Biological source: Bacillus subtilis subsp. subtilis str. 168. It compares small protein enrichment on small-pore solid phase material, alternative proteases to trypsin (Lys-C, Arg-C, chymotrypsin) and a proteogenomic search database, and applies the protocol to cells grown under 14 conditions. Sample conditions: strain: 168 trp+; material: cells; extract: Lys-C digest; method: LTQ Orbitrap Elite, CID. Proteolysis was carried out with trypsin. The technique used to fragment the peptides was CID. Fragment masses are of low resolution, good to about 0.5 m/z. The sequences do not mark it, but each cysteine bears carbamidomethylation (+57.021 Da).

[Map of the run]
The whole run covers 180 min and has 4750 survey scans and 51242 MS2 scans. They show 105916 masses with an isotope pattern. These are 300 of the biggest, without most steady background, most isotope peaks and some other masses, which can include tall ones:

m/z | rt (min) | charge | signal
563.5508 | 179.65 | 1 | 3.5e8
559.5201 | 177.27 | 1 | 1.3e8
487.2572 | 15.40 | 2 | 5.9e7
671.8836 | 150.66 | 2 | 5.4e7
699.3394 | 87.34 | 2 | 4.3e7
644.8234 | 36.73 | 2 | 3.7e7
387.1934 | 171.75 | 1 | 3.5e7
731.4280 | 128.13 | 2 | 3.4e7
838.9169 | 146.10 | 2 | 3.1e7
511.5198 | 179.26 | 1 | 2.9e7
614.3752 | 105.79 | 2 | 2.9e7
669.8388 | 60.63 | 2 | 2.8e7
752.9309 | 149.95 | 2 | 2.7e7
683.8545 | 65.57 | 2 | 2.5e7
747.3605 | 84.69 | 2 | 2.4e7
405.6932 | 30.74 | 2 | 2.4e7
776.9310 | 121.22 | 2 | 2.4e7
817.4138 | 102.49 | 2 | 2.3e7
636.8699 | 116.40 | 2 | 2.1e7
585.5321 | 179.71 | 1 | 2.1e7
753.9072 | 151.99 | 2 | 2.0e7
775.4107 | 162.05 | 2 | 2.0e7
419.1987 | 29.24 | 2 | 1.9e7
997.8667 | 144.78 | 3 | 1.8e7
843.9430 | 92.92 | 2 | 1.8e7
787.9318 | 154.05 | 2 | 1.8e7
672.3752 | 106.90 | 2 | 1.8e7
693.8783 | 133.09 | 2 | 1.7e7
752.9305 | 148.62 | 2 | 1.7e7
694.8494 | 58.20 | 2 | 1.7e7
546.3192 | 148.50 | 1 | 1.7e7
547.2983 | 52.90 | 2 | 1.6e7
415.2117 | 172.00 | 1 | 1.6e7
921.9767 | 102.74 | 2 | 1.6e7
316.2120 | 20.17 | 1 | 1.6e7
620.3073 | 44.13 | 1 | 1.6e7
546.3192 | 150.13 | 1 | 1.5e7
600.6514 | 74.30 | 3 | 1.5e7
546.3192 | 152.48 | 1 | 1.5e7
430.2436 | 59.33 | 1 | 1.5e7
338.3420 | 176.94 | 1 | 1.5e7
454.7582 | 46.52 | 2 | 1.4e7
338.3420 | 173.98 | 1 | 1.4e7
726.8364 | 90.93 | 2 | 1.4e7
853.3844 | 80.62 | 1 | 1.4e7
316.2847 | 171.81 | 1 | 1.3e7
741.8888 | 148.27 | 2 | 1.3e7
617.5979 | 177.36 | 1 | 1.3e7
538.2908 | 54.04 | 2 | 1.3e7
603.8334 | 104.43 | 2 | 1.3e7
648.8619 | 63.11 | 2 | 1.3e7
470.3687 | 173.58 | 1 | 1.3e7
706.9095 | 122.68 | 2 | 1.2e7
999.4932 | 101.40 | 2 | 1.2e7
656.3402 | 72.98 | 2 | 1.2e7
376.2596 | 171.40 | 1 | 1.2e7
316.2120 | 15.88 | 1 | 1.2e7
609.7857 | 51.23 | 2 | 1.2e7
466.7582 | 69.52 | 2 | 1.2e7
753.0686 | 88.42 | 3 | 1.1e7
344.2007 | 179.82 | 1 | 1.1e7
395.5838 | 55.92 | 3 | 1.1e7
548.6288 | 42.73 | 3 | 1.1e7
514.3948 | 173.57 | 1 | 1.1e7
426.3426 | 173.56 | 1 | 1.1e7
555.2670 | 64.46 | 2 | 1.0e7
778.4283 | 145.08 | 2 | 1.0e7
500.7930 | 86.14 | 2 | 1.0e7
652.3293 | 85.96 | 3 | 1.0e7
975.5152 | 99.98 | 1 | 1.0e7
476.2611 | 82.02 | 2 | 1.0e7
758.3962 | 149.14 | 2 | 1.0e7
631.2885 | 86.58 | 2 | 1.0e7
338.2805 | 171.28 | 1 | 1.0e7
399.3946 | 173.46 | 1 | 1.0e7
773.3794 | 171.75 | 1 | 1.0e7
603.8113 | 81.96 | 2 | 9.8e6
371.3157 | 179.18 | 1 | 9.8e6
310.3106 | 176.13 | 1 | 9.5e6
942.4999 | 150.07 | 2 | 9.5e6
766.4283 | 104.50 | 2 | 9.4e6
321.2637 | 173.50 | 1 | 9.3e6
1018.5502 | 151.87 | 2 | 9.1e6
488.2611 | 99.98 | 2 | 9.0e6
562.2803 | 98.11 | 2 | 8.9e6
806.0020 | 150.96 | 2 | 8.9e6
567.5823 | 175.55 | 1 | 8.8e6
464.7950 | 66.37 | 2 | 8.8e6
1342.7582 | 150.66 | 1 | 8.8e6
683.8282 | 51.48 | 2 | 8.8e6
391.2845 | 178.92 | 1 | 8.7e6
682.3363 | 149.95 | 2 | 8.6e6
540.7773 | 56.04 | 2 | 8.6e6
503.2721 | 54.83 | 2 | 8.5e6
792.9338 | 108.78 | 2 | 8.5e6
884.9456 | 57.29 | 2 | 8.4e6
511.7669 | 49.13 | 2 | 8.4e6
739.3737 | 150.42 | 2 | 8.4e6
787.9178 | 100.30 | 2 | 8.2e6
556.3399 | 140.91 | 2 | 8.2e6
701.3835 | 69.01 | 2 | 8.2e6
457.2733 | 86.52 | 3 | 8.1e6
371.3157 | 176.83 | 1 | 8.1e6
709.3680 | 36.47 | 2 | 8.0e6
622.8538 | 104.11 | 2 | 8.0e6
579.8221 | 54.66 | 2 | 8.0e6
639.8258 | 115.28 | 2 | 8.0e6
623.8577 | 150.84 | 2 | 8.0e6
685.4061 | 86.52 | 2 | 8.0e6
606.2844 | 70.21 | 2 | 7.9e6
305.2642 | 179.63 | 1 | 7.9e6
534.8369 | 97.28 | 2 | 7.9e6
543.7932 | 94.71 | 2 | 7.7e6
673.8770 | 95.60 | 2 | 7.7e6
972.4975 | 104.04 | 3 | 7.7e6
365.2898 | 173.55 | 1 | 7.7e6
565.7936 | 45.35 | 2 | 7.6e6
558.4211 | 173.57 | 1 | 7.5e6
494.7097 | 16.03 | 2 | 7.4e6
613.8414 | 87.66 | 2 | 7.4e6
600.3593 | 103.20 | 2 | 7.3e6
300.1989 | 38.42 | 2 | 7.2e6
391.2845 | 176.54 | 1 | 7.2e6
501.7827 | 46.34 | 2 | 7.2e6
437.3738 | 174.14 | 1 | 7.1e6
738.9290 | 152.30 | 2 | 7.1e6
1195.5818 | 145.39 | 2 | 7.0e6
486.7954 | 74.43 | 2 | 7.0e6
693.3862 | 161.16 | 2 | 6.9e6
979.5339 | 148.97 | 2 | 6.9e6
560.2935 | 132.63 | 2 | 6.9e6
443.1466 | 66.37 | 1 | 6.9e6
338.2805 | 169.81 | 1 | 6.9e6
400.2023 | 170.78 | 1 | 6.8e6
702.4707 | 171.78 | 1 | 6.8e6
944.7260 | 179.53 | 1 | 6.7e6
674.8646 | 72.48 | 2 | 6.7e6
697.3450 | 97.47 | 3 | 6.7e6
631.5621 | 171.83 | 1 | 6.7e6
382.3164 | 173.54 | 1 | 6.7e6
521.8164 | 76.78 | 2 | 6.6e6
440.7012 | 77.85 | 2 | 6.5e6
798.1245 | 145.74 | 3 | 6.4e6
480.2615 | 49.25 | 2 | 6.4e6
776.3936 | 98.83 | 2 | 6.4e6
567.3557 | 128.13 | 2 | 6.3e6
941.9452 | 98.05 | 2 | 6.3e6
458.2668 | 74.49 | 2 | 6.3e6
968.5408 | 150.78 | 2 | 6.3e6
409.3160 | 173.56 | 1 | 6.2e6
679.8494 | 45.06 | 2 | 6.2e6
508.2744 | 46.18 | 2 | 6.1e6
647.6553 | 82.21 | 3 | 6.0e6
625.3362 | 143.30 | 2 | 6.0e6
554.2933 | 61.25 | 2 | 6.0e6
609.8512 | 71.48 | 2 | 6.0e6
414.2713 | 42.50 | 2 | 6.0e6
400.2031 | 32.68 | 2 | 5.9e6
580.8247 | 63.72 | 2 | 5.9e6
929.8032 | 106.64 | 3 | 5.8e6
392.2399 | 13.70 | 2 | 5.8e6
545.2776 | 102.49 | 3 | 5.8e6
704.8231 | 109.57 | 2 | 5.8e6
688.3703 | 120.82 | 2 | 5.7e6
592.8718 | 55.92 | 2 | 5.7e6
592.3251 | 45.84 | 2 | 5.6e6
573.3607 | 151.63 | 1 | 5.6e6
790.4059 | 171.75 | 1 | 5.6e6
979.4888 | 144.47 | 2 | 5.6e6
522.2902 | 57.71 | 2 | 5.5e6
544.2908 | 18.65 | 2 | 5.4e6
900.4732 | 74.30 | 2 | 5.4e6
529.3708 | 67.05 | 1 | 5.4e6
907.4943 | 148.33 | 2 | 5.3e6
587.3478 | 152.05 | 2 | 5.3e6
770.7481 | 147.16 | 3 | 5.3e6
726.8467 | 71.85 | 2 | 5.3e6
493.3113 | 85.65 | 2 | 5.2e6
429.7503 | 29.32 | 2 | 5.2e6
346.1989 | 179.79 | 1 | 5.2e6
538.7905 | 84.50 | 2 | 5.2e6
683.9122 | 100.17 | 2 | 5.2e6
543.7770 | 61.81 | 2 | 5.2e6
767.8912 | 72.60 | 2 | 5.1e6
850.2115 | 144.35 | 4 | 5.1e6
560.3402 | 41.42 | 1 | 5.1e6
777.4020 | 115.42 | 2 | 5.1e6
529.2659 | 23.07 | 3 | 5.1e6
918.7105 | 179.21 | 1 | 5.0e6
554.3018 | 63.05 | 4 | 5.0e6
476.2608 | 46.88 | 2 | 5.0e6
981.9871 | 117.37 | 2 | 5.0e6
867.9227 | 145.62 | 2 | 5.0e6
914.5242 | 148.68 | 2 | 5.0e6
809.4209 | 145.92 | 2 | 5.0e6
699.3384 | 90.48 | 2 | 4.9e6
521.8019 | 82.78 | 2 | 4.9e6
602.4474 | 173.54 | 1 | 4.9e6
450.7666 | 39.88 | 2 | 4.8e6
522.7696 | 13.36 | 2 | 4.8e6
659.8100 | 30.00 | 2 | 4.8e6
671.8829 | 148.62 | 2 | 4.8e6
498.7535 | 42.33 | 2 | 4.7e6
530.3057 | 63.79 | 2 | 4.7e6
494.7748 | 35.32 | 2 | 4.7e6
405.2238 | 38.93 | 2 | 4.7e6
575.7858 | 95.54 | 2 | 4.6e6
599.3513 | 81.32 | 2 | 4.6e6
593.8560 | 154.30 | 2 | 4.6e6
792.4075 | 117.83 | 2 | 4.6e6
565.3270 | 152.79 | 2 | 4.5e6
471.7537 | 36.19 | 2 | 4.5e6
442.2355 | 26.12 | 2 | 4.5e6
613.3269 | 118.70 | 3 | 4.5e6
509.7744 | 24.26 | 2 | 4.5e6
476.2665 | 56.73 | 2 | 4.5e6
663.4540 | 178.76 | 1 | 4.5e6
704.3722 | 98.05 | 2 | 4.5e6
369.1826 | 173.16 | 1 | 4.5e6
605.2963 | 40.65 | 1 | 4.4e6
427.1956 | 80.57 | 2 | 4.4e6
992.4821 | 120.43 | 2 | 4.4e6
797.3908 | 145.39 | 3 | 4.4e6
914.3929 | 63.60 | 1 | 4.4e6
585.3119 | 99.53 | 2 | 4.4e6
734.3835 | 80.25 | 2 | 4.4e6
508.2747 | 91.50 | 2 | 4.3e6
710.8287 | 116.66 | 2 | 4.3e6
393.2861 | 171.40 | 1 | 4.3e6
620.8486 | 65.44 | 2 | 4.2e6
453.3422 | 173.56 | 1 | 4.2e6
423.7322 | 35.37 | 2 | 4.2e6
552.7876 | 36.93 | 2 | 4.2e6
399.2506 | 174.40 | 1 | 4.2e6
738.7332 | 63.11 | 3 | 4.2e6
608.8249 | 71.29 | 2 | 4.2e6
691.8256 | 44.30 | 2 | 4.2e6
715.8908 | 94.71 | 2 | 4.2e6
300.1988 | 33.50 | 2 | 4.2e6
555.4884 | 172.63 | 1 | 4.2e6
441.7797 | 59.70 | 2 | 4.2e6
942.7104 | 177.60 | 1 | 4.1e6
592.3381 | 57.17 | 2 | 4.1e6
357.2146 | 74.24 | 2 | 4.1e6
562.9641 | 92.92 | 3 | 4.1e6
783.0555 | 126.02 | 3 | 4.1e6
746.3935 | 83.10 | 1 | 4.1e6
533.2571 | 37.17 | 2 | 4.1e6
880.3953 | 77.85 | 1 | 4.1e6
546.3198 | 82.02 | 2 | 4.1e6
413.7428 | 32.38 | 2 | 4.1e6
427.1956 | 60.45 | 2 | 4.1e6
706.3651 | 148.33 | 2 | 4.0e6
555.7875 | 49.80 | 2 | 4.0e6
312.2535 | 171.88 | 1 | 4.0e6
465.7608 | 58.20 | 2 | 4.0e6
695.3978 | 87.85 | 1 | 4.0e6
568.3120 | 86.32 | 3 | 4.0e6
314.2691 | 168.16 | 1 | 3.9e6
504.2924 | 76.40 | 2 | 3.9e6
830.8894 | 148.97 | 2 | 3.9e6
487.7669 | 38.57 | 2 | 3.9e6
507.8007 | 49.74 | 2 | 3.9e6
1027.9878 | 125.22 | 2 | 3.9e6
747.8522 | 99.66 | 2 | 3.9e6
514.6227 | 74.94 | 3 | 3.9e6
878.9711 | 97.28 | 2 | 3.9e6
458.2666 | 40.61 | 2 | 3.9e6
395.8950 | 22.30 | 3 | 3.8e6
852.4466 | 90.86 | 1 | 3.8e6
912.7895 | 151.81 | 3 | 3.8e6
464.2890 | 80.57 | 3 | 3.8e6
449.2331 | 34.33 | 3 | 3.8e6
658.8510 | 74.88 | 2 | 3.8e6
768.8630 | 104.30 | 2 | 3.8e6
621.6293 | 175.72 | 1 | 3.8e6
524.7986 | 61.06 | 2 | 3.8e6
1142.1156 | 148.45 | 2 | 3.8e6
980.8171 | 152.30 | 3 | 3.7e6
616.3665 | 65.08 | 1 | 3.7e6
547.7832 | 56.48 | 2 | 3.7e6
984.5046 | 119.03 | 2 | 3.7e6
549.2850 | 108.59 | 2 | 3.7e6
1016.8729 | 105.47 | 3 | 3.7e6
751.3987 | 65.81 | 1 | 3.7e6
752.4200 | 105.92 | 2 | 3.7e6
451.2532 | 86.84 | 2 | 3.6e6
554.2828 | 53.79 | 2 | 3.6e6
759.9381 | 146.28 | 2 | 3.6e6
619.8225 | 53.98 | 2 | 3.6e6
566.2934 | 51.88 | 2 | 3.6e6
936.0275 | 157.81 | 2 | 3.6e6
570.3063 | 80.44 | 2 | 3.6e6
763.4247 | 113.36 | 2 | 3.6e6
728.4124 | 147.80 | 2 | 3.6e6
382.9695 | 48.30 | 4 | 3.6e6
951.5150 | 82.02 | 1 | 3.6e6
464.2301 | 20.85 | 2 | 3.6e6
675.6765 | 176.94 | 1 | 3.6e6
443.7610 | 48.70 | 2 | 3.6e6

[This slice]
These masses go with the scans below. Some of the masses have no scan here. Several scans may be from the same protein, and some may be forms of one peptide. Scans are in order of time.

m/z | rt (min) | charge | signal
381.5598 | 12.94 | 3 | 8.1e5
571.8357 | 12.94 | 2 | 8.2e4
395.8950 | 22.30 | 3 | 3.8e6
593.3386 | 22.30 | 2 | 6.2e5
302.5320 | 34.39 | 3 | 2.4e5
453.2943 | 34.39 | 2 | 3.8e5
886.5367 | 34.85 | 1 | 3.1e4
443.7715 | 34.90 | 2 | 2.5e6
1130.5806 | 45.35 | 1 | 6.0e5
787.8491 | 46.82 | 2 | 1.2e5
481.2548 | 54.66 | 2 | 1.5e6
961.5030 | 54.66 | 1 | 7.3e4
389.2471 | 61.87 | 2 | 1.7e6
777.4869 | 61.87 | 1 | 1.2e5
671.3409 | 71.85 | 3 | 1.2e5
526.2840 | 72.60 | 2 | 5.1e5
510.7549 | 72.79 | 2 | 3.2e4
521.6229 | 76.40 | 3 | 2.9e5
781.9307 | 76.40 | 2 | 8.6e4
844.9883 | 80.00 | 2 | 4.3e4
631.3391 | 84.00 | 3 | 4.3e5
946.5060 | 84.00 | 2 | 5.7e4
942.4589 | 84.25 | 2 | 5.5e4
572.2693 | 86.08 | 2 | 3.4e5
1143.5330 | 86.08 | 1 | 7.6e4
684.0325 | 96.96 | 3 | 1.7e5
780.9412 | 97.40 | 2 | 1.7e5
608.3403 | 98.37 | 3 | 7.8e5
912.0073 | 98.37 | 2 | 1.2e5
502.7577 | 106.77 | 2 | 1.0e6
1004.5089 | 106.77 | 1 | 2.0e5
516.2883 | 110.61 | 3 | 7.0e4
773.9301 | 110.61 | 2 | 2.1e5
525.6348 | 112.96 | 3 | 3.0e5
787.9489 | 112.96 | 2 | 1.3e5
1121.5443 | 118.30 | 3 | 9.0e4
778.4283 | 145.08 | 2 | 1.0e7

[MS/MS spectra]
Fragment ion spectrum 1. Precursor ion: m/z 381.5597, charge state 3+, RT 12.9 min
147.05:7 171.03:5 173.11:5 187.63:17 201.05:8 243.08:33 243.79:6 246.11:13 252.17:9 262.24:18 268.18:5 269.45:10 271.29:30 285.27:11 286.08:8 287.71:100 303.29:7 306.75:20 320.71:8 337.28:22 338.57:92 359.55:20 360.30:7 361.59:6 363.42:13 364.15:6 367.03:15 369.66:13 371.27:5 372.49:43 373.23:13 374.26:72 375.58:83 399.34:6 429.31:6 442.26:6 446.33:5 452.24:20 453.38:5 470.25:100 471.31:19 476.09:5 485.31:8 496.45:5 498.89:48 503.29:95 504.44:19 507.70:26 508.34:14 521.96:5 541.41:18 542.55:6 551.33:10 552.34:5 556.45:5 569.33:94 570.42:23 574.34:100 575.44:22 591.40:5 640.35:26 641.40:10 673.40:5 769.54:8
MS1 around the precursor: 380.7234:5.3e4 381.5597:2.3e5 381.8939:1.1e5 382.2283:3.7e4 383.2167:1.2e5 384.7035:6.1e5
Annotated peaks: 147.05: y1 | 303.29: y2 | 374.26: y3 | 187.63: y3²⁺ | 503.29: y4 | 252.17: y4²⁺ | 574.34: y5 | 287.71: y5²⁺ | 673.40: y6 | 337.28: y6²⁺ | 372.49: y7²⁺ | 429.31: y8²⁺ | 338.57: y9³⁺ | 399.34: b3 | 470.25: b4 | 569.33: b5 | 640.35: b6 | 320.71: b6²⁺ | 769.54: b7 | 498.89: b9²⁺ | 485.31: y4-H2O | 268.18: b2-H2O | 452.24: b4-H2O | 551.33: b5-H2O | 371.27: a3 | 442.26: a4 | 285.27: b5²⁺ or y2-H2O | 375.58: prec-H2O³⁺ | 453.38: b4-H2O 13C | 471.31: b4 13C | 504.44: y4 13C | 570.42: b5 13C | 575.44: y5 13C | 641.40: b6 13C
First choice: ERIAVAEARK, confident, 99%

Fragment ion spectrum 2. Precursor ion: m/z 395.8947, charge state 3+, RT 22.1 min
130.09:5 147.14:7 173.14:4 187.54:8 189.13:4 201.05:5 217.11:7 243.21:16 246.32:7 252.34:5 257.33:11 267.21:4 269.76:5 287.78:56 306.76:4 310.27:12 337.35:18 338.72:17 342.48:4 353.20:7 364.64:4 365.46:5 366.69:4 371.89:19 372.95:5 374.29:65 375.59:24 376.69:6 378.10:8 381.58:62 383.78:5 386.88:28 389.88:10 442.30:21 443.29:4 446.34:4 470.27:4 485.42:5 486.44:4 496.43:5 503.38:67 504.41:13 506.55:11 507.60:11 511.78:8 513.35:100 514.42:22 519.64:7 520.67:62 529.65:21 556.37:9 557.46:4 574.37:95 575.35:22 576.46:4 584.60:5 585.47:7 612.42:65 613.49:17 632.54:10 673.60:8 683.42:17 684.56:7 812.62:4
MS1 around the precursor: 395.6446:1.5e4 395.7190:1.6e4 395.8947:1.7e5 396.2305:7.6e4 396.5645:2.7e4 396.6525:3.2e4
Against scan 1, the neutral mass is about 43.00 Da heavier. Shared peaks include scan 1's y1, y3, y4, y5, y5²⁺, y6²⁺ and y9³⁺. Moved by the same mass, divided by the ion's charge: that scan's b4 to 513.35, b5 to 612.42, b6 to 683.42, b7 to 812.62, b9²⁺ to 520.67.
Annotated peaks: 147.14: y1 | 374.29: y3 | 503.38: y4 | 574.37: y5 | 287.78: y5²⁺ | 337.35: y6²⁺ | 338.72: y9³⁺ | 173.14: b1 | 513.35: b4 | 257.33: b4²⁺ | 612.42: b5 | 306.76: b5²⁺ | 683.42: b6 | 812.62: b7 | 520.67: b9²⁺ | 556.37: y5-H2O | 442.30: b3 or b8²⁺ | 504.41: y4 13C | 514.42: b4 13C | 557.46: y5-H2O 13C | 575.35: y5 13C | 613.49: b5 13C | 684.56: b6 13C
First choice: [+43.0058]-ERIAVAEARK, fairly confident, 85%

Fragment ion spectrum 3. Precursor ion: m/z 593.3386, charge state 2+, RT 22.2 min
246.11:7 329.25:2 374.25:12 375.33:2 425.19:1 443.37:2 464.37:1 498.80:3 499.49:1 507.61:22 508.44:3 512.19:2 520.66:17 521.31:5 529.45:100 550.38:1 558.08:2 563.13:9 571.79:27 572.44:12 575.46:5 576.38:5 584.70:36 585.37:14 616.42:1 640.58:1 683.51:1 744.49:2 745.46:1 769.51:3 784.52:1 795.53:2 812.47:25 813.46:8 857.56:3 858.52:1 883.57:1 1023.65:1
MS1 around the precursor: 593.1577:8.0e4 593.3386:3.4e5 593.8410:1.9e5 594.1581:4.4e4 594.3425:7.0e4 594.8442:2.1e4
Same neutral mass as scan 2, at another charge and at about the same time. Shared peaks include scan 2's b7, b9²⁺ and y3.
Annotated peaks: 374.25: y3 | 857.56: y8 | 507.61: y9²⁺ | 329.25: b2 | 812.47: b7 | 520.66: b9²⁺ | 795.53: b7-NH3 | 584.70: prec-H2O²⁺ | 375.33: y3 13C | 813.46: b7 13C | 858.52: y8 13C
First choice: [+43.0058]-ERIAVAEARK, leaning, 75%

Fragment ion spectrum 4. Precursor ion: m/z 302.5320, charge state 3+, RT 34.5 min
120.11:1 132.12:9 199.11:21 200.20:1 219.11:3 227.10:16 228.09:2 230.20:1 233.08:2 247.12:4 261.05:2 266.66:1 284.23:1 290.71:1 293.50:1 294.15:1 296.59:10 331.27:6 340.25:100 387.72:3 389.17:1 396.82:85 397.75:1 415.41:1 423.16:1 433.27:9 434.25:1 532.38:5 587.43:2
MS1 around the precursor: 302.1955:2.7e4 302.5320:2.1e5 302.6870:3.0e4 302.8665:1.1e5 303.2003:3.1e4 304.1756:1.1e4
Annotated peaks: 433.27: y4 | 532.38: y5 | 340.25: y6²⁺ | 396.82: y7²⁺ | 227.10: b2 | 331.27: y6-H2O²⁺ | 387.72: y7-H2O²⁺ | 199.11: a2 | 296.59: prec-H2O³⁺ | 434.25: y4 13C
First choice: ILFVGTKK, fairly confident, 95%

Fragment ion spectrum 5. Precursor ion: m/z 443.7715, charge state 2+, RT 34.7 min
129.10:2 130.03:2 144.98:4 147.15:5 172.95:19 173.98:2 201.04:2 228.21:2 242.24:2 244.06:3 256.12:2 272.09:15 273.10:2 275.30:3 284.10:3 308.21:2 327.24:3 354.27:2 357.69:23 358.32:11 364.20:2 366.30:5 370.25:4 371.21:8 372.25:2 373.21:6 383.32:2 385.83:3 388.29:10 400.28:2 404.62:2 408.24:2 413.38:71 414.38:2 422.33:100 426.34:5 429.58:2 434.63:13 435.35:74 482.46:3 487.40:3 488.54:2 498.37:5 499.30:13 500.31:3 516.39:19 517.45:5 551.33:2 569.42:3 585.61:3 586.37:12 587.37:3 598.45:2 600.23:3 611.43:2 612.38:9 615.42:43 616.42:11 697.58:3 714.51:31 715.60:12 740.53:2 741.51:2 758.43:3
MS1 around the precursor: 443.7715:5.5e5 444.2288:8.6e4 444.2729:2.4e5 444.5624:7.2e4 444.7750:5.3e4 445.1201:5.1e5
Annotated peaks: 147.15: y1 | 275.30: y2 | 388.29: y3 | 516.39: y4 | 615.42: y5 | 308.21: y5²⁺ | 714.51: y6 | 357.69: y6²⁺ | 172.95: b1 | 272.09: b2 | 371.21: b3 | 499.30: b4 | 612.38: b5 | 740.53: b6 | 129.10: y1-H2O | 370.25: y3-H2O | 498.37: y4-H2O | 244.06: a2 | 434.63: prec-H2O²⁺ | 372.25: b3 13C | 500.31: b4 13C | 517.45: y4 13C | 616.42: y5 13C | 715.60: y6 13C
First choice: [+43.0058]-EVVQLKK, fairly confident, 90%

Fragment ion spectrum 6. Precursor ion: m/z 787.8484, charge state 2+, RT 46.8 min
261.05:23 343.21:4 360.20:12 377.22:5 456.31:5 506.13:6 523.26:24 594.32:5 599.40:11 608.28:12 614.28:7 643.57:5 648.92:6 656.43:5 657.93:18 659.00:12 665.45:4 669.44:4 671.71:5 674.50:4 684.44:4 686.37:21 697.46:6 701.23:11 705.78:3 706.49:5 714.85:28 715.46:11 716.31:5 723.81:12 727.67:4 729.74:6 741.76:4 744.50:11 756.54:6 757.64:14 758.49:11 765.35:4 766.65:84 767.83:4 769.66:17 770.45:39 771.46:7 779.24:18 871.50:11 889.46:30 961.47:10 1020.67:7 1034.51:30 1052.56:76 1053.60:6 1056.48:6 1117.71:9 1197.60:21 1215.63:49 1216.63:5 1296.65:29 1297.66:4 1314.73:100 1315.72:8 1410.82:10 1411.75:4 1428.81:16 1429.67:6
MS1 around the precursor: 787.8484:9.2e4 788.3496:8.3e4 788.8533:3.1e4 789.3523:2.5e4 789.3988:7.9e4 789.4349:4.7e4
Annotated peaks: 261.05: y2 | 360.20: y3 | 523.26: y4 | 686.37: y5 | 961.47: y8 | 1117.71: y9 | 723.81: y12²⁺ | 614.28: b5 | 701.23: b6 | 889.46: b8 | 1052.56: b9 | 1215.63: b10 | 608.28: b10²⁺ | 1314.73: b11 | 657.93: b11²⁺ | 1428.81: b12 | 343.21: y3-NH3 | 669.44: y5-NH3 | 684.44: b6-NH3 | 871.50: b8-H2O | 1034.51: b9-H2O | 1197.60: b10-H2O | 1296.65: b11-H2O | 1410.82: b12-H2O | 779.24: prec-H2O²⁺ | 1053.60: b9 13C | 1216.63: b10 13C | 1315.72: b11 13C | 1429.67: b12 13C
First choice: EEAQRSGMYYVNQ, confident, 99%

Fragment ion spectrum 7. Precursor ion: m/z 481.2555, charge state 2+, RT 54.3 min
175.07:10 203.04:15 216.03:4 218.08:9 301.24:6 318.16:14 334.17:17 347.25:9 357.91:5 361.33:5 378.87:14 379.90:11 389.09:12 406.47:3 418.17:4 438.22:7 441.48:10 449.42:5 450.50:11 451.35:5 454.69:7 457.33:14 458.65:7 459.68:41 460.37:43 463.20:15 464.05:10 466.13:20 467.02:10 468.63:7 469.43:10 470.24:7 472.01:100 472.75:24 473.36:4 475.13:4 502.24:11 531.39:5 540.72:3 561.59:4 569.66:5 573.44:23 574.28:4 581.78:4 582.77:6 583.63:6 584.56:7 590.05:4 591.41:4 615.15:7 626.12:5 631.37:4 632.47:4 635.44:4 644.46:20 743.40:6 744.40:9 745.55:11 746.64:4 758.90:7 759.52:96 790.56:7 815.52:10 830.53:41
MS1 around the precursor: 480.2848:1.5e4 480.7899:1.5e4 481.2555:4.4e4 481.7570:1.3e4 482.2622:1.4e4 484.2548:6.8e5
Annotated peaks: 218.08: y2 | 347.25: y3 | 460.37: y4 | 573.44: y5 | 644.46: y6 | 759.52: y7 | 830.53: y8 | 203.04: b2 | 318.16: b3 | 389.09: b4 | 502.24: b5 | 744.40: b7 | 815.52: b8 | 175.07: a2 | 472.01: prec-H2O²⁺ | 574.28: y5 13C
First choice: MADAILEAK, confident, 99%

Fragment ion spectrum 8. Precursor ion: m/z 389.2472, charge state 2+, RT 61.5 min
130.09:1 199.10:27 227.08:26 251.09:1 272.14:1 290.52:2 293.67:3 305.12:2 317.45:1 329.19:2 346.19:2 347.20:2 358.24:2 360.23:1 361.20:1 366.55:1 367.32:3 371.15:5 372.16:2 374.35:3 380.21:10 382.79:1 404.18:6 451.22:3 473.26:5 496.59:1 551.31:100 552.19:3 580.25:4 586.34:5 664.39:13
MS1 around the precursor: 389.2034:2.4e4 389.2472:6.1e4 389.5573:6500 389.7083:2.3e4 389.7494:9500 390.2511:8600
Compared with scan 4, the neutral mass is about 128.09 Da lighter. Recurring here: that scan's b2. Shifted by that mass: scan 4's y4 to 305.12 (y3 here), y5 to 404.18 (y4 here).
Annotated peaks: 305.12: y3 | 404.18: y4 | 551.31: y5 | 664.39: y6 | 227.08: b2 | 374.35: b3 | 473.26: b4 | 199.10: a2 | 380.21: prec-H2O²⁺ | 552.19: y5 13C
First choice: ILFVGTK, confident, 99%

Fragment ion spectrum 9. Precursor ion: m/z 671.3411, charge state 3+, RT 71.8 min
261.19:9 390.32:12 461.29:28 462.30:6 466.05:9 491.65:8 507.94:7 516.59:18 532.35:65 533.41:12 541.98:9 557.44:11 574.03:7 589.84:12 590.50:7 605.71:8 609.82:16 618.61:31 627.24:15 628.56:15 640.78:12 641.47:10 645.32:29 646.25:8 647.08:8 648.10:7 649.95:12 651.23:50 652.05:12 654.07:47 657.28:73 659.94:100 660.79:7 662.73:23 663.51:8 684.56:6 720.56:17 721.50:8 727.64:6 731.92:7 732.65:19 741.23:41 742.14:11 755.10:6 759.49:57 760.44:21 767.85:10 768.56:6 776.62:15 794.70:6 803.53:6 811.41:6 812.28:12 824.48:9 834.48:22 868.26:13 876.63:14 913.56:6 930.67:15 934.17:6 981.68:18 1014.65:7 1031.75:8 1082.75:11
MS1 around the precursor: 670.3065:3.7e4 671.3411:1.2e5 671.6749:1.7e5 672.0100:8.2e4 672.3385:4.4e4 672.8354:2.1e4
Annotated peaks: 261.19: y3 | 390.32: y4 | 461.29: y5 | 532.35: y6 | 645.32: y7 | 759.49: y8 | 930.67: y9 | 466.05: y9²⁺ | 1031.75: y10 | 516.59: y10²⁺ | 589.84: y11²⁺ | 557.44: b5 | 720.56: b6 | 834.48: b7 | 981.68: b8 | 1082.75: b9 | 684.56: b11²⁺ | 741.23: b12²⁺ | 776.62: b13²⁺ | 812.28: b14²⁺ | 876.63: b15²⁺ | 913.56: y9-NH3 | 1014.65: y10-NH3 | 755.10: y14-H2O²⁺ | 618.61: b10-H2O²⁺ | 731.92: b12-H2O²⁺ | 541.98: b9²⁺ or b14³⁺ | 462.30: y5 13C | 533.41: y6 13C | 646.25: y7 13C | 721.50: b6 13C | 760.44: y8 13C
First choice: KVEEAYNFTK[+43.0058]NLAAEGGK, fairly confident, 90%

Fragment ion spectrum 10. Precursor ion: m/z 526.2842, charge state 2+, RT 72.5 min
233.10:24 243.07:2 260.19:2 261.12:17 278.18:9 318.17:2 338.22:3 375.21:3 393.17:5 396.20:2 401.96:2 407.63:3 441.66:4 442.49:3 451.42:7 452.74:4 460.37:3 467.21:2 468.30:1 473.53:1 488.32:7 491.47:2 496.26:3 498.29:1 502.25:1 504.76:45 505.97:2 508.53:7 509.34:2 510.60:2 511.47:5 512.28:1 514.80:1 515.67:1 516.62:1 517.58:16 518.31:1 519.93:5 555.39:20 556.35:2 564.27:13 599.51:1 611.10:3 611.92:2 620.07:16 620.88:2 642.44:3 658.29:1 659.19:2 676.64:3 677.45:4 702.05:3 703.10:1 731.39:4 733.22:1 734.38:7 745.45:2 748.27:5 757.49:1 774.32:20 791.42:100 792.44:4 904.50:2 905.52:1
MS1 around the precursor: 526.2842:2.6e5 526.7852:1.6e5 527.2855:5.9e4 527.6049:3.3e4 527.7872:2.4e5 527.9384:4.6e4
Annotated peaks: 278.18: y2 | 393.17: y3 | 564.27: y4 | 677.45: y5 | 734.38: y6 | 791.42: y7 | 452.74: y8²⁺ | 261.12: b2 | 318.17: b3 | 488.32: b5 | 774.32: b7 | 642.44: b6-NH3 | 233.10: a2 | 460.37: a5 | 517.58: prec-H2O²⁺ | 792.44: y7 13C
First choice: FLGGIK[+43.0058]DMK, fairly confident, 90%

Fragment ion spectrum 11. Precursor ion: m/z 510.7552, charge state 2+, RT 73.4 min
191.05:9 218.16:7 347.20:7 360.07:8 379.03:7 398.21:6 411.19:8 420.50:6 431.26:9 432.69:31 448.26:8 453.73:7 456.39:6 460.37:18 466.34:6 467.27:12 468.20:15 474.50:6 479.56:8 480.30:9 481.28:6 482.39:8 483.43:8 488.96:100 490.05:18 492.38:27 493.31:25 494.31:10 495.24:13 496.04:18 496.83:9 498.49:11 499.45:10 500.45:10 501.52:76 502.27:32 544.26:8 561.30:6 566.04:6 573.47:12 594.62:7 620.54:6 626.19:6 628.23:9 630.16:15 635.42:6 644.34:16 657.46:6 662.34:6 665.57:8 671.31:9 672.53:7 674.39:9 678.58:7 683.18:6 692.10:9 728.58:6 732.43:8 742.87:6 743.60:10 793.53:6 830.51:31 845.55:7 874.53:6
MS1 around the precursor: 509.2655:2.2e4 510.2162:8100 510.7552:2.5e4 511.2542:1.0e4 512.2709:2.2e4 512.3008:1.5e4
Relative to scan 7, the neutral mass is about 59.00 Da heavier. The peaks in common include scan 7's y2, y3, y4, y5, y6 and y8. Shifted by that mass: scan 7's b4 to 448.26, b5 to 561.30, b8 to 874.53.
Annotated peaks: 218.16: y2 | 347.20: y3 | 460.37: y4 | 573.47: y5 | 644.34: y6 | 830.51: y8 | 191.05: b1 | 448.26: b4 | 561.30: b5 | 674.39: b6 | 874.53: b8 | 501.52: prec-H2O²⁺
First choice: [+43.0058]-M[+15.9949]ADAILEAK, fairly confident, 90%

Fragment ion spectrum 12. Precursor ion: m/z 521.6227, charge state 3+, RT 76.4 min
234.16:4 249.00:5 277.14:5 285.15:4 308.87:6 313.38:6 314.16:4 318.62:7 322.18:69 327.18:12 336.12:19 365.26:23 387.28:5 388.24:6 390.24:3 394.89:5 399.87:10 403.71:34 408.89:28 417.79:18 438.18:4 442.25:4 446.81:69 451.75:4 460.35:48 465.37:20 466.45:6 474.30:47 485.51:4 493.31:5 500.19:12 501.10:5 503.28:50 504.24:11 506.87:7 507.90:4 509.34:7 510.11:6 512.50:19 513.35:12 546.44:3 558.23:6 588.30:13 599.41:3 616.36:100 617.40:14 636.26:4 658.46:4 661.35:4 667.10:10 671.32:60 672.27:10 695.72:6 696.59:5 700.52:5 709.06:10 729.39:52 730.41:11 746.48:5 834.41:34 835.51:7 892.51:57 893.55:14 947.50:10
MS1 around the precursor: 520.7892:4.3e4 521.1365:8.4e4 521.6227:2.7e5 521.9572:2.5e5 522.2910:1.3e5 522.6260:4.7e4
Annotated peaks: 388.24: y3 | 503.28: y4 | 616.36: y5 | 729.39: y6 | 365.26: y6²⁺ | 892.51: y7 | 446.81: y7²⁺ | 667.10: y11²⁺ | 387.28: b3 | 558.23: b5 | 671.32: b6 | 336.12: b6²⁺ | 834.41: b7 | 417.79: b7²⁺ | 947.50: b8 | 474.30: b8²⁺ | 588.30: b10²⁺ | 709.06: b12²⁺ | 327.18: b6-H2O²⁺ | 408.89: b7-H2O²⁺ | 465.37: b8-H2O²⁺ | 504.24: y4 13C | 617.40: y5 13C | 672.27: b6 13C | 730.41: y6 13C | 835.51: b7 13C | 893.55: y7 13C
First choice: TERNGIYIIDLQK, confident, 99%

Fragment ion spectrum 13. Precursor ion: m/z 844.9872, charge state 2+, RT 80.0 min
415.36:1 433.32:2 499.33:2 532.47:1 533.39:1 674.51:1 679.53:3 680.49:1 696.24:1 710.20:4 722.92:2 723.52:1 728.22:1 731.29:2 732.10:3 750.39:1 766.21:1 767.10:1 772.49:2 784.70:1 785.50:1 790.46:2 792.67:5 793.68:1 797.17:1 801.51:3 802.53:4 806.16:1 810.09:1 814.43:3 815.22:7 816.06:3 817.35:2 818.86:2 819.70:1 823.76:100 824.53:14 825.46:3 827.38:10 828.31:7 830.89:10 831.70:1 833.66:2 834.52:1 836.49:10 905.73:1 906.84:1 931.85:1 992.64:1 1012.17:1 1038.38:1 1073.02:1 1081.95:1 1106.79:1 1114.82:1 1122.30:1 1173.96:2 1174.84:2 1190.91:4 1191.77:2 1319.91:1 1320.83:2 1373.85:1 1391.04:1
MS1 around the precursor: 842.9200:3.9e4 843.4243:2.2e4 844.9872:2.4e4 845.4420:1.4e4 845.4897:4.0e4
Annotated peaks: 433.32: y4 | 679.53: y6 | 792.67: y7 | 1190.91: y11 | 680.49: y6 13C | 793.68: y7 13C | 1191.77: y11 13C
First choice: NLAAEGGK[+43.0058]ILFVGTKK, doubtful, 35%

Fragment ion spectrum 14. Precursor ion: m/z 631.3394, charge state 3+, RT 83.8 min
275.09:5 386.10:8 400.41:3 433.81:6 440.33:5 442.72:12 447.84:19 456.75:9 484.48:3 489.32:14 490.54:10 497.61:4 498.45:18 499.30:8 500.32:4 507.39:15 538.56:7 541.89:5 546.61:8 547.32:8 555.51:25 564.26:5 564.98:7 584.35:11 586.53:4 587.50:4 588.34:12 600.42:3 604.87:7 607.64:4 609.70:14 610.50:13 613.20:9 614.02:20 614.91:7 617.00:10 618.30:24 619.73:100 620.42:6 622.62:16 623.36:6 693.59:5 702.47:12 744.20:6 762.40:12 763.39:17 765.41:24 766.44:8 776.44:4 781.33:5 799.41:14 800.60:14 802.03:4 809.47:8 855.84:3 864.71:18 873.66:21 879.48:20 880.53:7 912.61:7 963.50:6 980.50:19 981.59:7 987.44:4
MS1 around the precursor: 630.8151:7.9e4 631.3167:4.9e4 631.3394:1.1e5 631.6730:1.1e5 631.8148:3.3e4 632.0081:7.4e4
Annotated peaks: 275.09: y2 | 489.32: y4 | 618.30: y5 | 765.41: y6 | 879.48: y7 | 980.50: y8 | 547.32: y9²⁺ | 584.35: b4 | 799.41: b7 | 912.61: b8 | 456.75: b8²⁺ | 507.39: b9²⁺ | 564.26: b10²⁺ | 809.47: b14²⁺ | 600.42: y5-H2O | 963.50: y8-NH3 | 623.36: b5-H2O | 447.84: b8-H2O²⁺ | 498.45: b9-H2O²⁺ | 555.51: b10-H2O²⁺ | 702.47: b12²⁺ or y13-H2O²⁺ | 873.66: b15²⁺ or y15-H2O²⁺ | 766.44: y6 13C | 880.53: y7 13C | 981.59: y8 13C
First choice: QRWLGGTLTNFETIQK, confident, 99%

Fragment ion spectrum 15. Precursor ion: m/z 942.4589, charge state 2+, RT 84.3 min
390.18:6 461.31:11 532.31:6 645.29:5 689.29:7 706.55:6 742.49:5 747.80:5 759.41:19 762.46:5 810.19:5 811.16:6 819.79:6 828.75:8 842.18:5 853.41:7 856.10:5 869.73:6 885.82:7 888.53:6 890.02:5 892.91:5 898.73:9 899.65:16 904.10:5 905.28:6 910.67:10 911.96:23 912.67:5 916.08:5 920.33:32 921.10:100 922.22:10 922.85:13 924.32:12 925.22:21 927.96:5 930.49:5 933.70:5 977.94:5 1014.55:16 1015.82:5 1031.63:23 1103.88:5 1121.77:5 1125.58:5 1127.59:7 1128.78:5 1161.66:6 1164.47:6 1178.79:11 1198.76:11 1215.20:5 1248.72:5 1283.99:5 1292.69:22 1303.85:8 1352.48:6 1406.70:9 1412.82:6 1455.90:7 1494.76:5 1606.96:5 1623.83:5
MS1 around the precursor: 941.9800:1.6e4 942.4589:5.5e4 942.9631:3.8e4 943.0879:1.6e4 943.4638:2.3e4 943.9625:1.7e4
Compared with scan 9, this peptide measures about 128.10 Da lighter. Shared peaks include that scan's y4, y5, y6, y7, y8, y9 and y10. Shifted by that mass: that scan's b8 to 853.41 (b7 here).
Annotated peaks: 390.18: y4 | 461.31: y5 | 532.31: y6 | 645.29: y7 | 759.41: y8 | 930.49: y9 | 1031.63: y10 | 1178.79: y11 | 1292.69: y12 | 1455.90: y13 | 828.75: y15²⁺ | 853.41: b7 | 1125.58: b9 | 1494.76: b13 | 1623.83: b14 | 742.49: y8-NH3 | 912.67: y9-H2O | 1014.55: y10-NH3 | 1161.66: y11-NH3 | 689.29: b6-NH3 | 1406.70: b12-NH3 | 933.70: prec-H2O²⁺
First choice: VEEAYNFTK[+43.0058]NLAAEGGK, fairly confident, 90%

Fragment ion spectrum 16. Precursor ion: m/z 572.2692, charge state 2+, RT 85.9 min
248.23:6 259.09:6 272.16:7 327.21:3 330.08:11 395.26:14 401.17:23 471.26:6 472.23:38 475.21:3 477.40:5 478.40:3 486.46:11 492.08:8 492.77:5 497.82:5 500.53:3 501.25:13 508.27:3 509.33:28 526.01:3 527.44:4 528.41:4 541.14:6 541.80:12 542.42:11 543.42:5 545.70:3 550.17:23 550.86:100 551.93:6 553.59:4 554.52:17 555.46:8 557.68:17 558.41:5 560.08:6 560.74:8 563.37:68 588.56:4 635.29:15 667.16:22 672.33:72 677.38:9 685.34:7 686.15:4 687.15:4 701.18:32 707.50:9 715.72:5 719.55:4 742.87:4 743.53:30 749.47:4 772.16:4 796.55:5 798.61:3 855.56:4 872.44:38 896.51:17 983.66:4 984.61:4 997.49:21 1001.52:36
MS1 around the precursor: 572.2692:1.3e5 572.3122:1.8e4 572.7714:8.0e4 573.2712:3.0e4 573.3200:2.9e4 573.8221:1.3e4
Annotated peaks: 248.23: y2 | 395.26: y3 | 509.33: y4 | 672.33: y5 | 743.53: y6 | 872.44: y7 | 1001.52: y8 | 501.25: y8²⁺ | 272.16: b2 | 401.17: b3 | 472.23: b4 | 635.29: b5 | 749.47: b6 | 896.51: b7 | 997.49: b8 | 563.37: prec-H2O²⁺
First choice: [+43.0058]-VEEAYNFTK, fairly confident, 90%

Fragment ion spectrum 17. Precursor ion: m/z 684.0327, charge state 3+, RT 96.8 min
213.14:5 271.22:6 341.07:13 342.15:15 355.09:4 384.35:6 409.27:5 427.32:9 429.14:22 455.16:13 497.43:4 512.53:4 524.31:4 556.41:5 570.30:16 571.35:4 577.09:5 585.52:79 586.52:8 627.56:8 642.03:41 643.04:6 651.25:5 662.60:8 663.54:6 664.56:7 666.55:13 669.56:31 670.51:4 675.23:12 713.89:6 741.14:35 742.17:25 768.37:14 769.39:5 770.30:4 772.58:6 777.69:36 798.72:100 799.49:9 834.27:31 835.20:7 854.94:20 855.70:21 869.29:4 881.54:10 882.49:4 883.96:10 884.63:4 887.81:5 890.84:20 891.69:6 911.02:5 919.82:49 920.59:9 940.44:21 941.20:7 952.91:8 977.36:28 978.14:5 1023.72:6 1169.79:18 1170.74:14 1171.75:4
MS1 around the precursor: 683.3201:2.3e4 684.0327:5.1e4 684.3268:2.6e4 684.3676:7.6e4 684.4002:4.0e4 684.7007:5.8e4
Annotated peaks: 772.58: y7 | 1169.79: y11 | 585.52: y11²⁺ | 642.03: y12²⁺ | 741.14: y14²⁺ | 798.72: y15²⁺ | 854.94: y16²⁺ | 919.82: y17²⁺ | 977.36: y18²⁺ | 213.14: b2 | 342.15: b3 | 455.16: b4 | 570.30: b5 | 669.56: b6 | 768.37: b7 | 881.54: b8 | 952.91: b18²⁺ | 651.25: b6-H2O | 427.32: a4 | 571.35: b5 13C | 670.51: b6 13C | 769.39: b7 13C | 882.49: b8 13C | 1170.74: y11 13C
First choice: PDEIDVVIPANDDAIRAVK, confident, 99%

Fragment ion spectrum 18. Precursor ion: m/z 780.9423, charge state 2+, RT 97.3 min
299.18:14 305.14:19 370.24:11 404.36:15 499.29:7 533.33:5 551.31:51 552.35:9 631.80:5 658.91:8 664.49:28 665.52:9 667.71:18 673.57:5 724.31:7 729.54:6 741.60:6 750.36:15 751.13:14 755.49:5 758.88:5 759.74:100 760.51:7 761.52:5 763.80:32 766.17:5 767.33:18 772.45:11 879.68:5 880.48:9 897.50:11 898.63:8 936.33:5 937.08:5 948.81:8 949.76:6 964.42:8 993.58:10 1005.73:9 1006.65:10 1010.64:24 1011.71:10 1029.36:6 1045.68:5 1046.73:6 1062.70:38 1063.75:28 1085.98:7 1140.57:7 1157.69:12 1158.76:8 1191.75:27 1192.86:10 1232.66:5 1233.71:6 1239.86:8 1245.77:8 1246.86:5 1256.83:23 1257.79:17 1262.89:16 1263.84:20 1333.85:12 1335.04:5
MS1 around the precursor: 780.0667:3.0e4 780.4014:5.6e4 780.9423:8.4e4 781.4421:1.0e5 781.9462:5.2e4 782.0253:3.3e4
Against scan 8, this peptide measures about 783.39 Da heavier. The peaks in common include scan 8's y3, y4, y5 and y6. Moved by the same mass: that scan's b2 to 1010.64 (b10 here), b3 to 1157.69 (b11 here), b4 to 1256.83 (b12 here).
Annotated peaks: 305.14: y3 | 404.36: y4 | 551.31: y5 | 664.49: y6 | 1005.73: y9 | 1062.70: y10 | 1191.75: y11 | 1262.89: y12 | 1333.85: y13 | 667.71: y13²⁺ | 299.18: b3 | 370.24: b4 | 499.29: b5 | 897.50: b9 | 1010.64: b10 | 1157.69: b11 | 1256.83: b12 | 533.33: y5-H2O | 1045.68: y10-NH3 | 1245.77: y12-NH3 | 879.68: b9-H2O | 880.48: b9-NH3 | 993.58: b10-NH3 | 1140.57: b11-NH3 | 1239.86: b12-NH3 | 552.35: y5 13C | 665.52: y6 13C | 898.63: b9 13C | 1011.71: b10 13C | 1063.75: y10 13C | 1158.76: b11 13C | 1192.86: y11 13C | 1246.86: y12-NH3 13C | 1257.79: b12 13C | 1335.04: y13 13C
First choice: NLAAEGGK[+43.0058]ILFVGTK, fairly confident, 90%

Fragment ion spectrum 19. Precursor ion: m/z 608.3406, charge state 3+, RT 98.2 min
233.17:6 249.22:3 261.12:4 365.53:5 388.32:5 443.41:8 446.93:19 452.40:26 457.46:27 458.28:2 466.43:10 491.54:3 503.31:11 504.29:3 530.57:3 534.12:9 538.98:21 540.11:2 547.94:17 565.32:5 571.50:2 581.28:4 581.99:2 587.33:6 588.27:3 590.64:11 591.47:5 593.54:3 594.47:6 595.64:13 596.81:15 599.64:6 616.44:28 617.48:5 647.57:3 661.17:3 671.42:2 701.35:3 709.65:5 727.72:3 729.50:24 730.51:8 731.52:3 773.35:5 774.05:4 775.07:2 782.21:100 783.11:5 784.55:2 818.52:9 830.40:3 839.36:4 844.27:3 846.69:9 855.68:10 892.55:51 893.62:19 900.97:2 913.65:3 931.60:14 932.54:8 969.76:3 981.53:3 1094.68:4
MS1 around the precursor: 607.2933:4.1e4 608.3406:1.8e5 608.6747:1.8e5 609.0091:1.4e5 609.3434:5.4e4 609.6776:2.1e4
Against scan 12, this peptide measures about 260.15 Da heavier. The peaks in common include that scan's y3, y4, y5, y6, y7 and y7²⁺. Shifted by that mass, divided by the ion's charge: that scan's b5 to 818.52 (b7 here), b6 to 931.60 (b8 here), b6²⁺ to 466.43 (b8²⁺ here), b7 to 1094.68 (b9 here), b7²⁺ to 547.94 (b9²⁺ here).
Annotated peaks: 388.32: y3 | 503.31: y4 | 616.44: y5 | 729.50: y6 | 892.55: y7 | 446.93: y7²⁺ | 782.21: y13²⁺ | 855.68: y14²⁺ | 261.12: b2 | 818.52: b7 | 931.60: b8 | 466.43: b8²⁺ | 1094.68: b9 | 547.94: b9²⁺ | 846.69: y14-H2O²⁺ | 457.46: b8-H2O²⁺ | 538.98: b9-H2O²⁺ | 595.64: b10-H2O²⁺ | 233.17: a2 | 504.29: y4 13C | 617.48: y5 13C | 730.51: y6 13C | 893.62: y7 13C | 932.54: b8 13C
First choice: IFTERNGIYIIDLQK, confident, 99%

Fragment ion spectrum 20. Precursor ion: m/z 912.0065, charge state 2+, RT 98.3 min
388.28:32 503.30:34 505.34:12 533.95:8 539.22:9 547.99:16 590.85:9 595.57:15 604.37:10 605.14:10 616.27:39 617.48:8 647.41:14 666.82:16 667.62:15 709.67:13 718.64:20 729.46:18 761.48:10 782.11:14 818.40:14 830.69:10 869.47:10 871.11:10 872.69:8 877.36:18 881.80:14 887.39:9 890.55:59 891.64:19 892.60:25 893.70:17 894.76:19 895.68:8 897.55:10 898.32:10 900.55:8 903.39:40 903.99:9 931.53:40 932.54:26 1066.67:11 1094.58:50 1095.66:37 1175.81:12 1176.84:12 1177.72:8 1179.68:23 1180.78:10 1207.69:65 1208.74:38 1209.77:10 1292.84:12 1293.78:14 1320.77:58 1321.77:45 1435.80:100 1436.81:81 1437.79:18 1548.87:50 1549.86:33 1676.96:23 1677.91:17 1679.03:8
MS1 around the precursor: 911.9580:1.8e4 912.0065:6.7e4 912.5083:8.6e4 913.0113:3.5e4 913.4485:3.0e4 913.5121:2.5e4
The same neutral mass as scan 19, at another charge and at about the same time. Shared peaks include that scan's b9, b9²⁺, y3, y4, y5, y6, y7 and y13²⁺.
Annotated peaks: 388.28: y3 | 503.30: y4 | 616.27: y5 | 729.46: y6 | 892.60: y7 | 1176.84: y10 | 666.82: y11²⁺ | 782.11: y13²⁺ | 647.41: b5 | 761.48: b6 | 818.40: b7 | 931.53: b8 | 1094.58: b9 | 547.99: b9²⁺ | 1207.69: b10 | 604.37: b10²⁺ | 1320.77: b11 | 1435.80: b12 | 718.64: b12²⁺ | 1548.87: b13 | 1676.96: b14 | 1179.68: a10 | 903.39: prec-H2O²⁺ | 893.70: y7 13C | 932.54: b8 13C | 1095.66: b9 13C | 1177.72: y10 13C | 1208.74: b10 13C | 1321.77: b11 13C | 1436.81: b12 13C | 1549.86: b13 13C | 1677.91: b14 13C
First choice: IFTERNGIYIIDLQK, confident, 99%

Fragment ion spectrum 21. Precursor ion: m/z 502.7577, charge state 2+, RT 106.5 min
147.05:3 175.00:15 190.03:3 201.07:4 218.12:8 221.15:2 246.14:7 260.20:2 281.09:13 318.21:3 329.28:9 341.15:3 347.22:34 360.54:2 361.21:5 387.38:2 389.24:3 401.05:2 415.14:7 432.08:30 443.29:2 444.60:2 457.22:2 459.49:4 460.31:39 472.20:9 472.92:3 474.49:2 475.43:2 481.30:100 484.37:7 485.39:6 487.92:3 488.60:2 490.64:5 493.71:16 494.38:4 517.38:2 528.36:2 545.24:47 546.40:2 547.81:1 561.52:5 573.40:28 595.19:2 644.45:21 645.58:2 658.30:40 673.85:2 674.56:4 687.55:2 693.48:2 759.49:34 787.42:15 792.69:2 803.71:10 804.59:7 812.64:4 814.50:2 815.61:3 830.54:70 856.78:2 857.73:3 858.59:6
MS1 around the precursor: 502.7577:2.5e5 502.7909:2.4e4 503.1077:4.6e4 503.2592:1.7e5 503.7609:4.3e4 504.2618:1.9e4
Relative to scan 11, this peptide measures about 16.00 Da lighter. Recurring here: that scan's y3, y4, y5, y6 and y8. Moved by the same mass: that scan's b1 to 175.00, b4 to 432.08, b5 to 545.24, b6 to 658.30.
Annotated peaks: 347.22: y3 | 460.31: y4 | 573.40: y5 | 644.45: y6 | 759.49: y7 | 830.54: y8 | 175.00: b1 | 246.14: b2 | 361.21: b3 | 432.08: b4 | 545.24: b5 | 658.30: b6 | 787.42: b7 | 201.07: y2-NH3 | 329.28: y3-H2O | 218.12: a2 or y2 | 493.71: prec-H2O²⁺ | 546.40: b5 13C | 645.58: y6 13C
First choice: [+43.0058]-MADAILEAK, fairly confident, 90%

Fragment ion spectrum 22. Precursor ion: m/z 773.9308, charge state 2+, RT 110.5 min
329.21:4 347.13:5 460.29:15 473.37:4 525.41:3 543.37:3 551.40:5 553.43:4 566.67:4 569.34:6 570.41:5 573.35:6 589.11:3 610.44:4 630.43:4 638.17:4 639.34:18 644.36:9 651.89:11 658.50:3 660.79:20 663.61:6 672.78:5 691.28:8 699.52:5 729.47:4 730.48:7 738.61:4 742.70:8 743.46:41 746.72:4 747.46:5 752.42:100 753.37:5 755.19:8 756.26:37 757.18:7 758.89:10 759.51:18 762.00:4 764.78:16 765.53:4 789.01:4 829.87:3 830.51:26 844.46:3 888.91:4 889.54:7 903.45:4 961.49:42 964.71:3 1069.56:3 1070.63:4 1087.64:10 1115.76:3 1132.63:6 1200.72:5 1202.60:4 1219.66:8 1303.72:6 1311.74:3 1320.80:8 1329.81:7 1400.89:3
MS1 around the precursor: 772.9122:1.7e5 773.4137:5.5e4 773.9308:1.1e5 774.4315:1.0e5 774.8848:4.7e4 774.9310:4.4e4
Against scan 21, the neutral mass is about 542.35 Da heavier. Recurring here: that scan's y3, y4, y5, y6, y7 and y8. Moved by the same mass: scan 21's b3 to 903.45 (b8 here), b5 to 1087.64 (b10 here), b6 to 1200.72 (b11 here), b7 to 1329.81 (b12 here).
Annotated peaks: 347.13: y3 | 460.29: y4 | 573.35: y5 | 644.36: y6 | 759.51: y7 | 830.51: y8 | 961.49: y9 | 1132.63: y10 | 1219.66: y11 | 610.44: y11²⁺ | 1320.80: y12 | 660.79: y12²⁺ | 903.45: b8 | 1087.64: b10 | 1200.72: b11 | 1329.81: b12 | 1400.89: b13 | 329.21: y3-H2O | 1202.60: y11-NH3 | 1303.72: y12-NH3 | 651.89: y12-H2O²⁺ | 569.34: b5-NH3 | 699.52: b6-H2O | 1069.56: b10-H2O | 1070.63: b10-NH3 | 1311.74: b12-H2O | 764.78: prec-H2O²⁺
First choice: LLTSK[+43.0058]MADAILEAK, fairly confident, 90%

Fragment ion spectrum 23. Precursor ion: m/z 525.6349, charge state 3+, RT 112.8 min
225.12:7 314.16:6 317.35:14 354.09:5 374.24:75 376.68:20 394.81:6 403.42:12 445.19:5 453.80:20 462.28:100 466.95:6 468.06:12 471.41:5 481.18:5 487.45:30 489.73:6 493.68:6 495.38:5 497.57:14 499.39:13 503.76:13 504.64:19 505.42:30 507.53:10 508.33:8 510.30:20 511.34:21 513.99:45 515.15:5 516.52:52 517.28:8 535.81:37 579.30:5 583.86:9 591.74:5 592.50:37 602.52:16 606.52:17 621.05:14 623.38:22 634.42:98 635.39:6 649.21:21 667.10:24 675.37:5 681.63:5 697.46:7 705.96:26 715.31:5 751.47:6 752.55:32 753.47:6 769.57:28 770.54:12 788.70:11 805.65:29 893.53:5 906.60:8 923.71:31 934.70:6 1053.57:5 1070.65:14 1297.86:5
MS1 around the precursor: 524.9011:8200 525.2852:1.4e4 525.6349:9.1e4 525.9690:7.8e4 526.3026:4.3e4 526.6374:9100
Annotated peaks: 317.35: y3 | 374.24: y4 | 487.45: y5 | 634.42: y6 | 805.65: y7 | 403.42: y7²⁺ | 934.70: y8 | 468.06: y8²⁺ | 602.52: y10²⁺ | 667.10: y11²⁺ | 445.19: y11³⁺ | 471.41: b7²⁺ | 225.12: b2-H2O | 354.09: b3-H2O | 510.30: b4-H2O | 511.34: b4-NH3 | 623.38: b5-H2O | 376.68: b6-H2O²⁺ | 462.28: b7-H2O²⁺ | 1070.65: b8-H2O | 535.81: b8-H2O²⁺ | 592.50: b9-H2O²⁺ | 621.05: b10-H2O²⁺ | 1297.86: b11-H2O | 705.96: b12-H2O²⁺ | 635.39: y6 13C
First choice: ELERLEK[+43.0058]FLGGIK, fairly confident, 90%

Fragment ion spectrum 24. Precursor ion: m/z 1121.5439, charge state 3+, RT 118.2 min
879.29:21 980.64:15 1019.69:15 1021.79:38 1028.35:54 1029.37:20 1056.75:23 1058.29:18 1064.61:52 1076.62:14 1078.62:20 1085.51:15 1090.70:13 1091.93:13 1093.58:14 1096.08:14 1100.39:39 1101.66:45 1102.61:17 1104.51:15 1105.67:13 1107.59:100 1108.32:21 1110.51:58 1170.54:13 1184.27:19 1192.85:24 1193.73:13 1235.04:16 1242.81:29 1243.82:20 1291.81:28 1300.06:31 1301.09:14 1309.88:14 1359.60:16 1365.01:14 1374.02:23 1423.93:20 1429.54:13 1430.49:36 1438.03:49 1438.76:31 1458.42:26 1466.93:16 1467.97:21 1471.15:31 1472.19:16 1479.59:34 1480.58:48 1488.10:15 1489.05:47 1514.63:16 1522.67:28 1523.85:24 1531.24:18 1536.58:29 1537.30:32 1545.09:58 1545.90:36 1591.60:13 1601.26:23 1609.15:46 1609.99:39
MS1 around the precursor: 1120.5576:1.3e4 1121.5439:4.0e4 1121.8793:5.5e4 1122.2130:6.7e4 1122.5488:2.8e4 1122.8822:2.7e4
Annotated peaks: 879.29: y7 | 980.64: y8 | 1093.58: y9 | 1531.24: y26²⁺ | 1028.35: b16²⁺ | 1056.75: b17²⁺ | 1242.81: b21²⁺ | 1300.06: b22²⁺ | 1438.03: b24²⁺ | 1488.10: b25²⁺ | 1545.09: b26²⁺ | 1609.15: b27²⁺
First choice: [+43.0058]-EEAQRSGMYYVNQRWLGGTLTNFETIQK, doubtful, 35%

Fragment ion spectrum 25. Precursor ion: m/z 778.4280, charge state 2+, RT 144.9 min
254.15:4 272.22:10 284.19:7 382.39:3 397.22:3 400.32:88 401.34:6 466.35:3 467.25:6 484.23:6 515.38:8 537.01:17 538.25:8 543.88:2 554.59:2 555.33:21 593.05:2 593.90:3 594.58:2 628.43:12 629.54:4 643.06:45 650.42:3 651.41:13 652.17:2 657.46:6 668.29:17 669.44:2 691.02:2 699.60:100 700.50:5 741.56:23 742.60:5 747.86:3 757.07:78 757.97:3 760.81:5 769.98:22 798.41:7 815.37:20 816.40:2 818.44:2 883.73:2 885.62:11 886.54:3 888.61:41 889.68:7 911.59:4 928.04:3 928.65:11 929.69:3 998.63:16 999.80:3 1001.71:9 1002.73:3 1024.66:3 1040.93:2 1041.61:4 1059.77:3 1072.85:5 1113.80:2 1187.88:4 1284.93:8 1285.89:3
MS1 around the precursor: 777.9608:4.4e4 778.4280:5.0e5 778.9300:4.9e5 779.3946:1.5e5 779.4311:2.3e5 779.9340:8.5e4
Annotated peaks: 400.32: y3 | 515.38: y4 | 628.43: y5 | 741.56: y6 | 888.61: y7 | 1001.71: y8 | 1072.85: y9 | 537.01: y9²⁺ | 1187.88: y10 | 594.58: y10²⁺ | 1284.93: y11 | 643.06: y11²⁺ | 699.60: y12²⁺ | 272.22: b2 | 484.23: b4 | 555.33: b5 | 668.29: b6 | 815.37: b7 | 928.65: b8 | 1041.61: b9 | 382.39: y3-H2O | 254.15: b2-H2O | 466.35: b4-H2O | 650.42: b6-H2O | 651.41: b6-NH3 | 401.34: y3 13C | 629.54: y5 13C | 669.44: b6 13C | 742.60: y6 13C | 816.40: b7 13C | 889.68: y7 13C | 929.69: b8 13C | 1002.73: y8 13C | 1285.89: y11 13C
First choice: [+43.0058]-DLPDALFIIDPRK, leaning, 70%

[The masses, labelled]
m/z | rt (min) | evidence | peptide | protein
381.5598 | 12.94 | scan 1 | ERIAVAEARK | rpsB
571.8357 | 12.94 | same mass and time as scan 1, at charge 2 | ERIAVAEARK | rpsB
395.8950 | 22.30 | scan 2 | [+43.0058]-ERIAVAEARK | rpsB
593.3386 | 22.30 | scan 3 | [+43.0058]-ERIAVAEARK (uncertain) | rpsB, if the peptide is right
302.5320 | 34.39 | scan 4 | ILFVGTKK | rpsB
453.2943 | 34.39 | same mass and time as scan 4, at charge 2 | ILFVGTKK | rpsB
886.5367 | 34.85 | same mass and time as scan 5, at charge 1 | [+43.0058]-EVVQLKK | rpsB
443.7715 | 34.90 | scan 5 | [+43.0058]-EVVQLKK | rpsB
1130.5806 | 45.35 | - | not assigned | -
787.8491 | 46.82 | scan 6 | EEAQRSGMYYVNQ | rpsB
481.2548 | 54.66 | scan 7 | MADAILEAK | rpsB
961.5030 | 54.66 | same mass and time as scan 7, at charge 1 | MADAILEAK | rpsB
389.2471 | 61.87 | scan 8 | ILFVGTK | rpsB
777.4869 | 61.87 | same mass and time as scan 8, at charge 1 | ILFVGTK | rpsB
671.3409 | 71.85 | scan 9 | KVEEAYNFTK[+43.0058]NLAAEGGK | rpsB
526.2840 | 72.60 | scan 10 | FLGGIK[+43.0058]DMK | rpsB
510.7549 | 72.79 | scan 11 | [+43.0058]-M[+15.9949]ADAILEAK | rpsB
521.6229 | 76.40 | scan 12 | TERNGIYIIDLQK | rpsB
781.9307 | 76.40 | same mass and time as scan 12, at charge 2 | TERNGIYIIDLQK | rpsB
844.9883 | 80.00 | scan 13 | NLAAEGGK[+43.0058]ILFVGTKK (only a guess) | rpsB, if the peptide is right
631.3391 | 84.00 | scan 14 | QRWLGGTLTNFETIQK | rpsB
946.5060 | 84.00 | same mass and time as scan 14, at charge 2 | QRWLGGTLTNFETIQK | rpsB
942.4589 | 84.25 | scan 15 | VEEAYNFTK[+43.0058]NLAAEGGK | rpsB
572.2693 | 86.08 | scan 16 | [+43.0058]-VEEAYNFTK | rpsB
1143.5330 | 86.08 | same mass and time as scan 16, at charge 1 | [+43.0058]-VEEAYNFTK | rpsB
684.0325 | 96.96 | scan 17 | PDEIDVVIPANDDAIRAVK | rpsB
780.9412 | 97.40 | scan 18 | NLAAEGGK[+43.0058]ILFVGTK | rpsB
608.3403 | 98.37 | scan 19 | IFTERNGIYIIDLQK | rpsB
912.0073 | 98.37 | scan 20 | IFTERNGIYIIDLQK | rpsB
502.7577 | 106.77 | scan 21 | [+43.0058]-MADAILEAK | rpsB
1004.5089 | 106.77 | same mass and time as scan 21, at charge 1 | [+43.0058]-MADAILEAK | rpsB
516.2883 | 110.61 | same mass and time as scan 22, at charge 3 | LLTSK[+43.0058]MADAILEAK | rpsB
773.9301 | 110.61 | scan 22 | LLTSK[+43.0058]MADAILEAK | rpsB
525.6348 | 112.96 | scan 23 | ELERLEK[+43.0058]FLGGIK | rpsB
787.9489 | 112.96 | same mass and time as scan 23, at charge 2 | ELERLEK[+43.0058]FLGGIK | rpsB
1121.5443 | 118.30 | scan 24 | [+43.0058]-EEAQRSGMYYVNQRWLGGTLTNFETIQK (only a guess) | rpsB, if the peptide is right
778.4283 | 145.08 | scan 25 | [+43.0058]-DLPDALFIIDPRK (uncertain) | rpsB, if the peptide is right

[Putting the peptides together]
- Scans 1, 2, 4, 5, 6, 7, 8, 9, 10, 11, 12, 14, 15, 16, 17, 18, 19, 20, 21, 22 and 23: 17 peptides of Small ribosomal subunit protein uS2 (rpsB, P21464). These scans cover residues 31-45, 49-74, 82-109, 133-155, 169-178 and 193-225 of its 246 residues. Scans 3, 13, 24 and 25 may belong here too.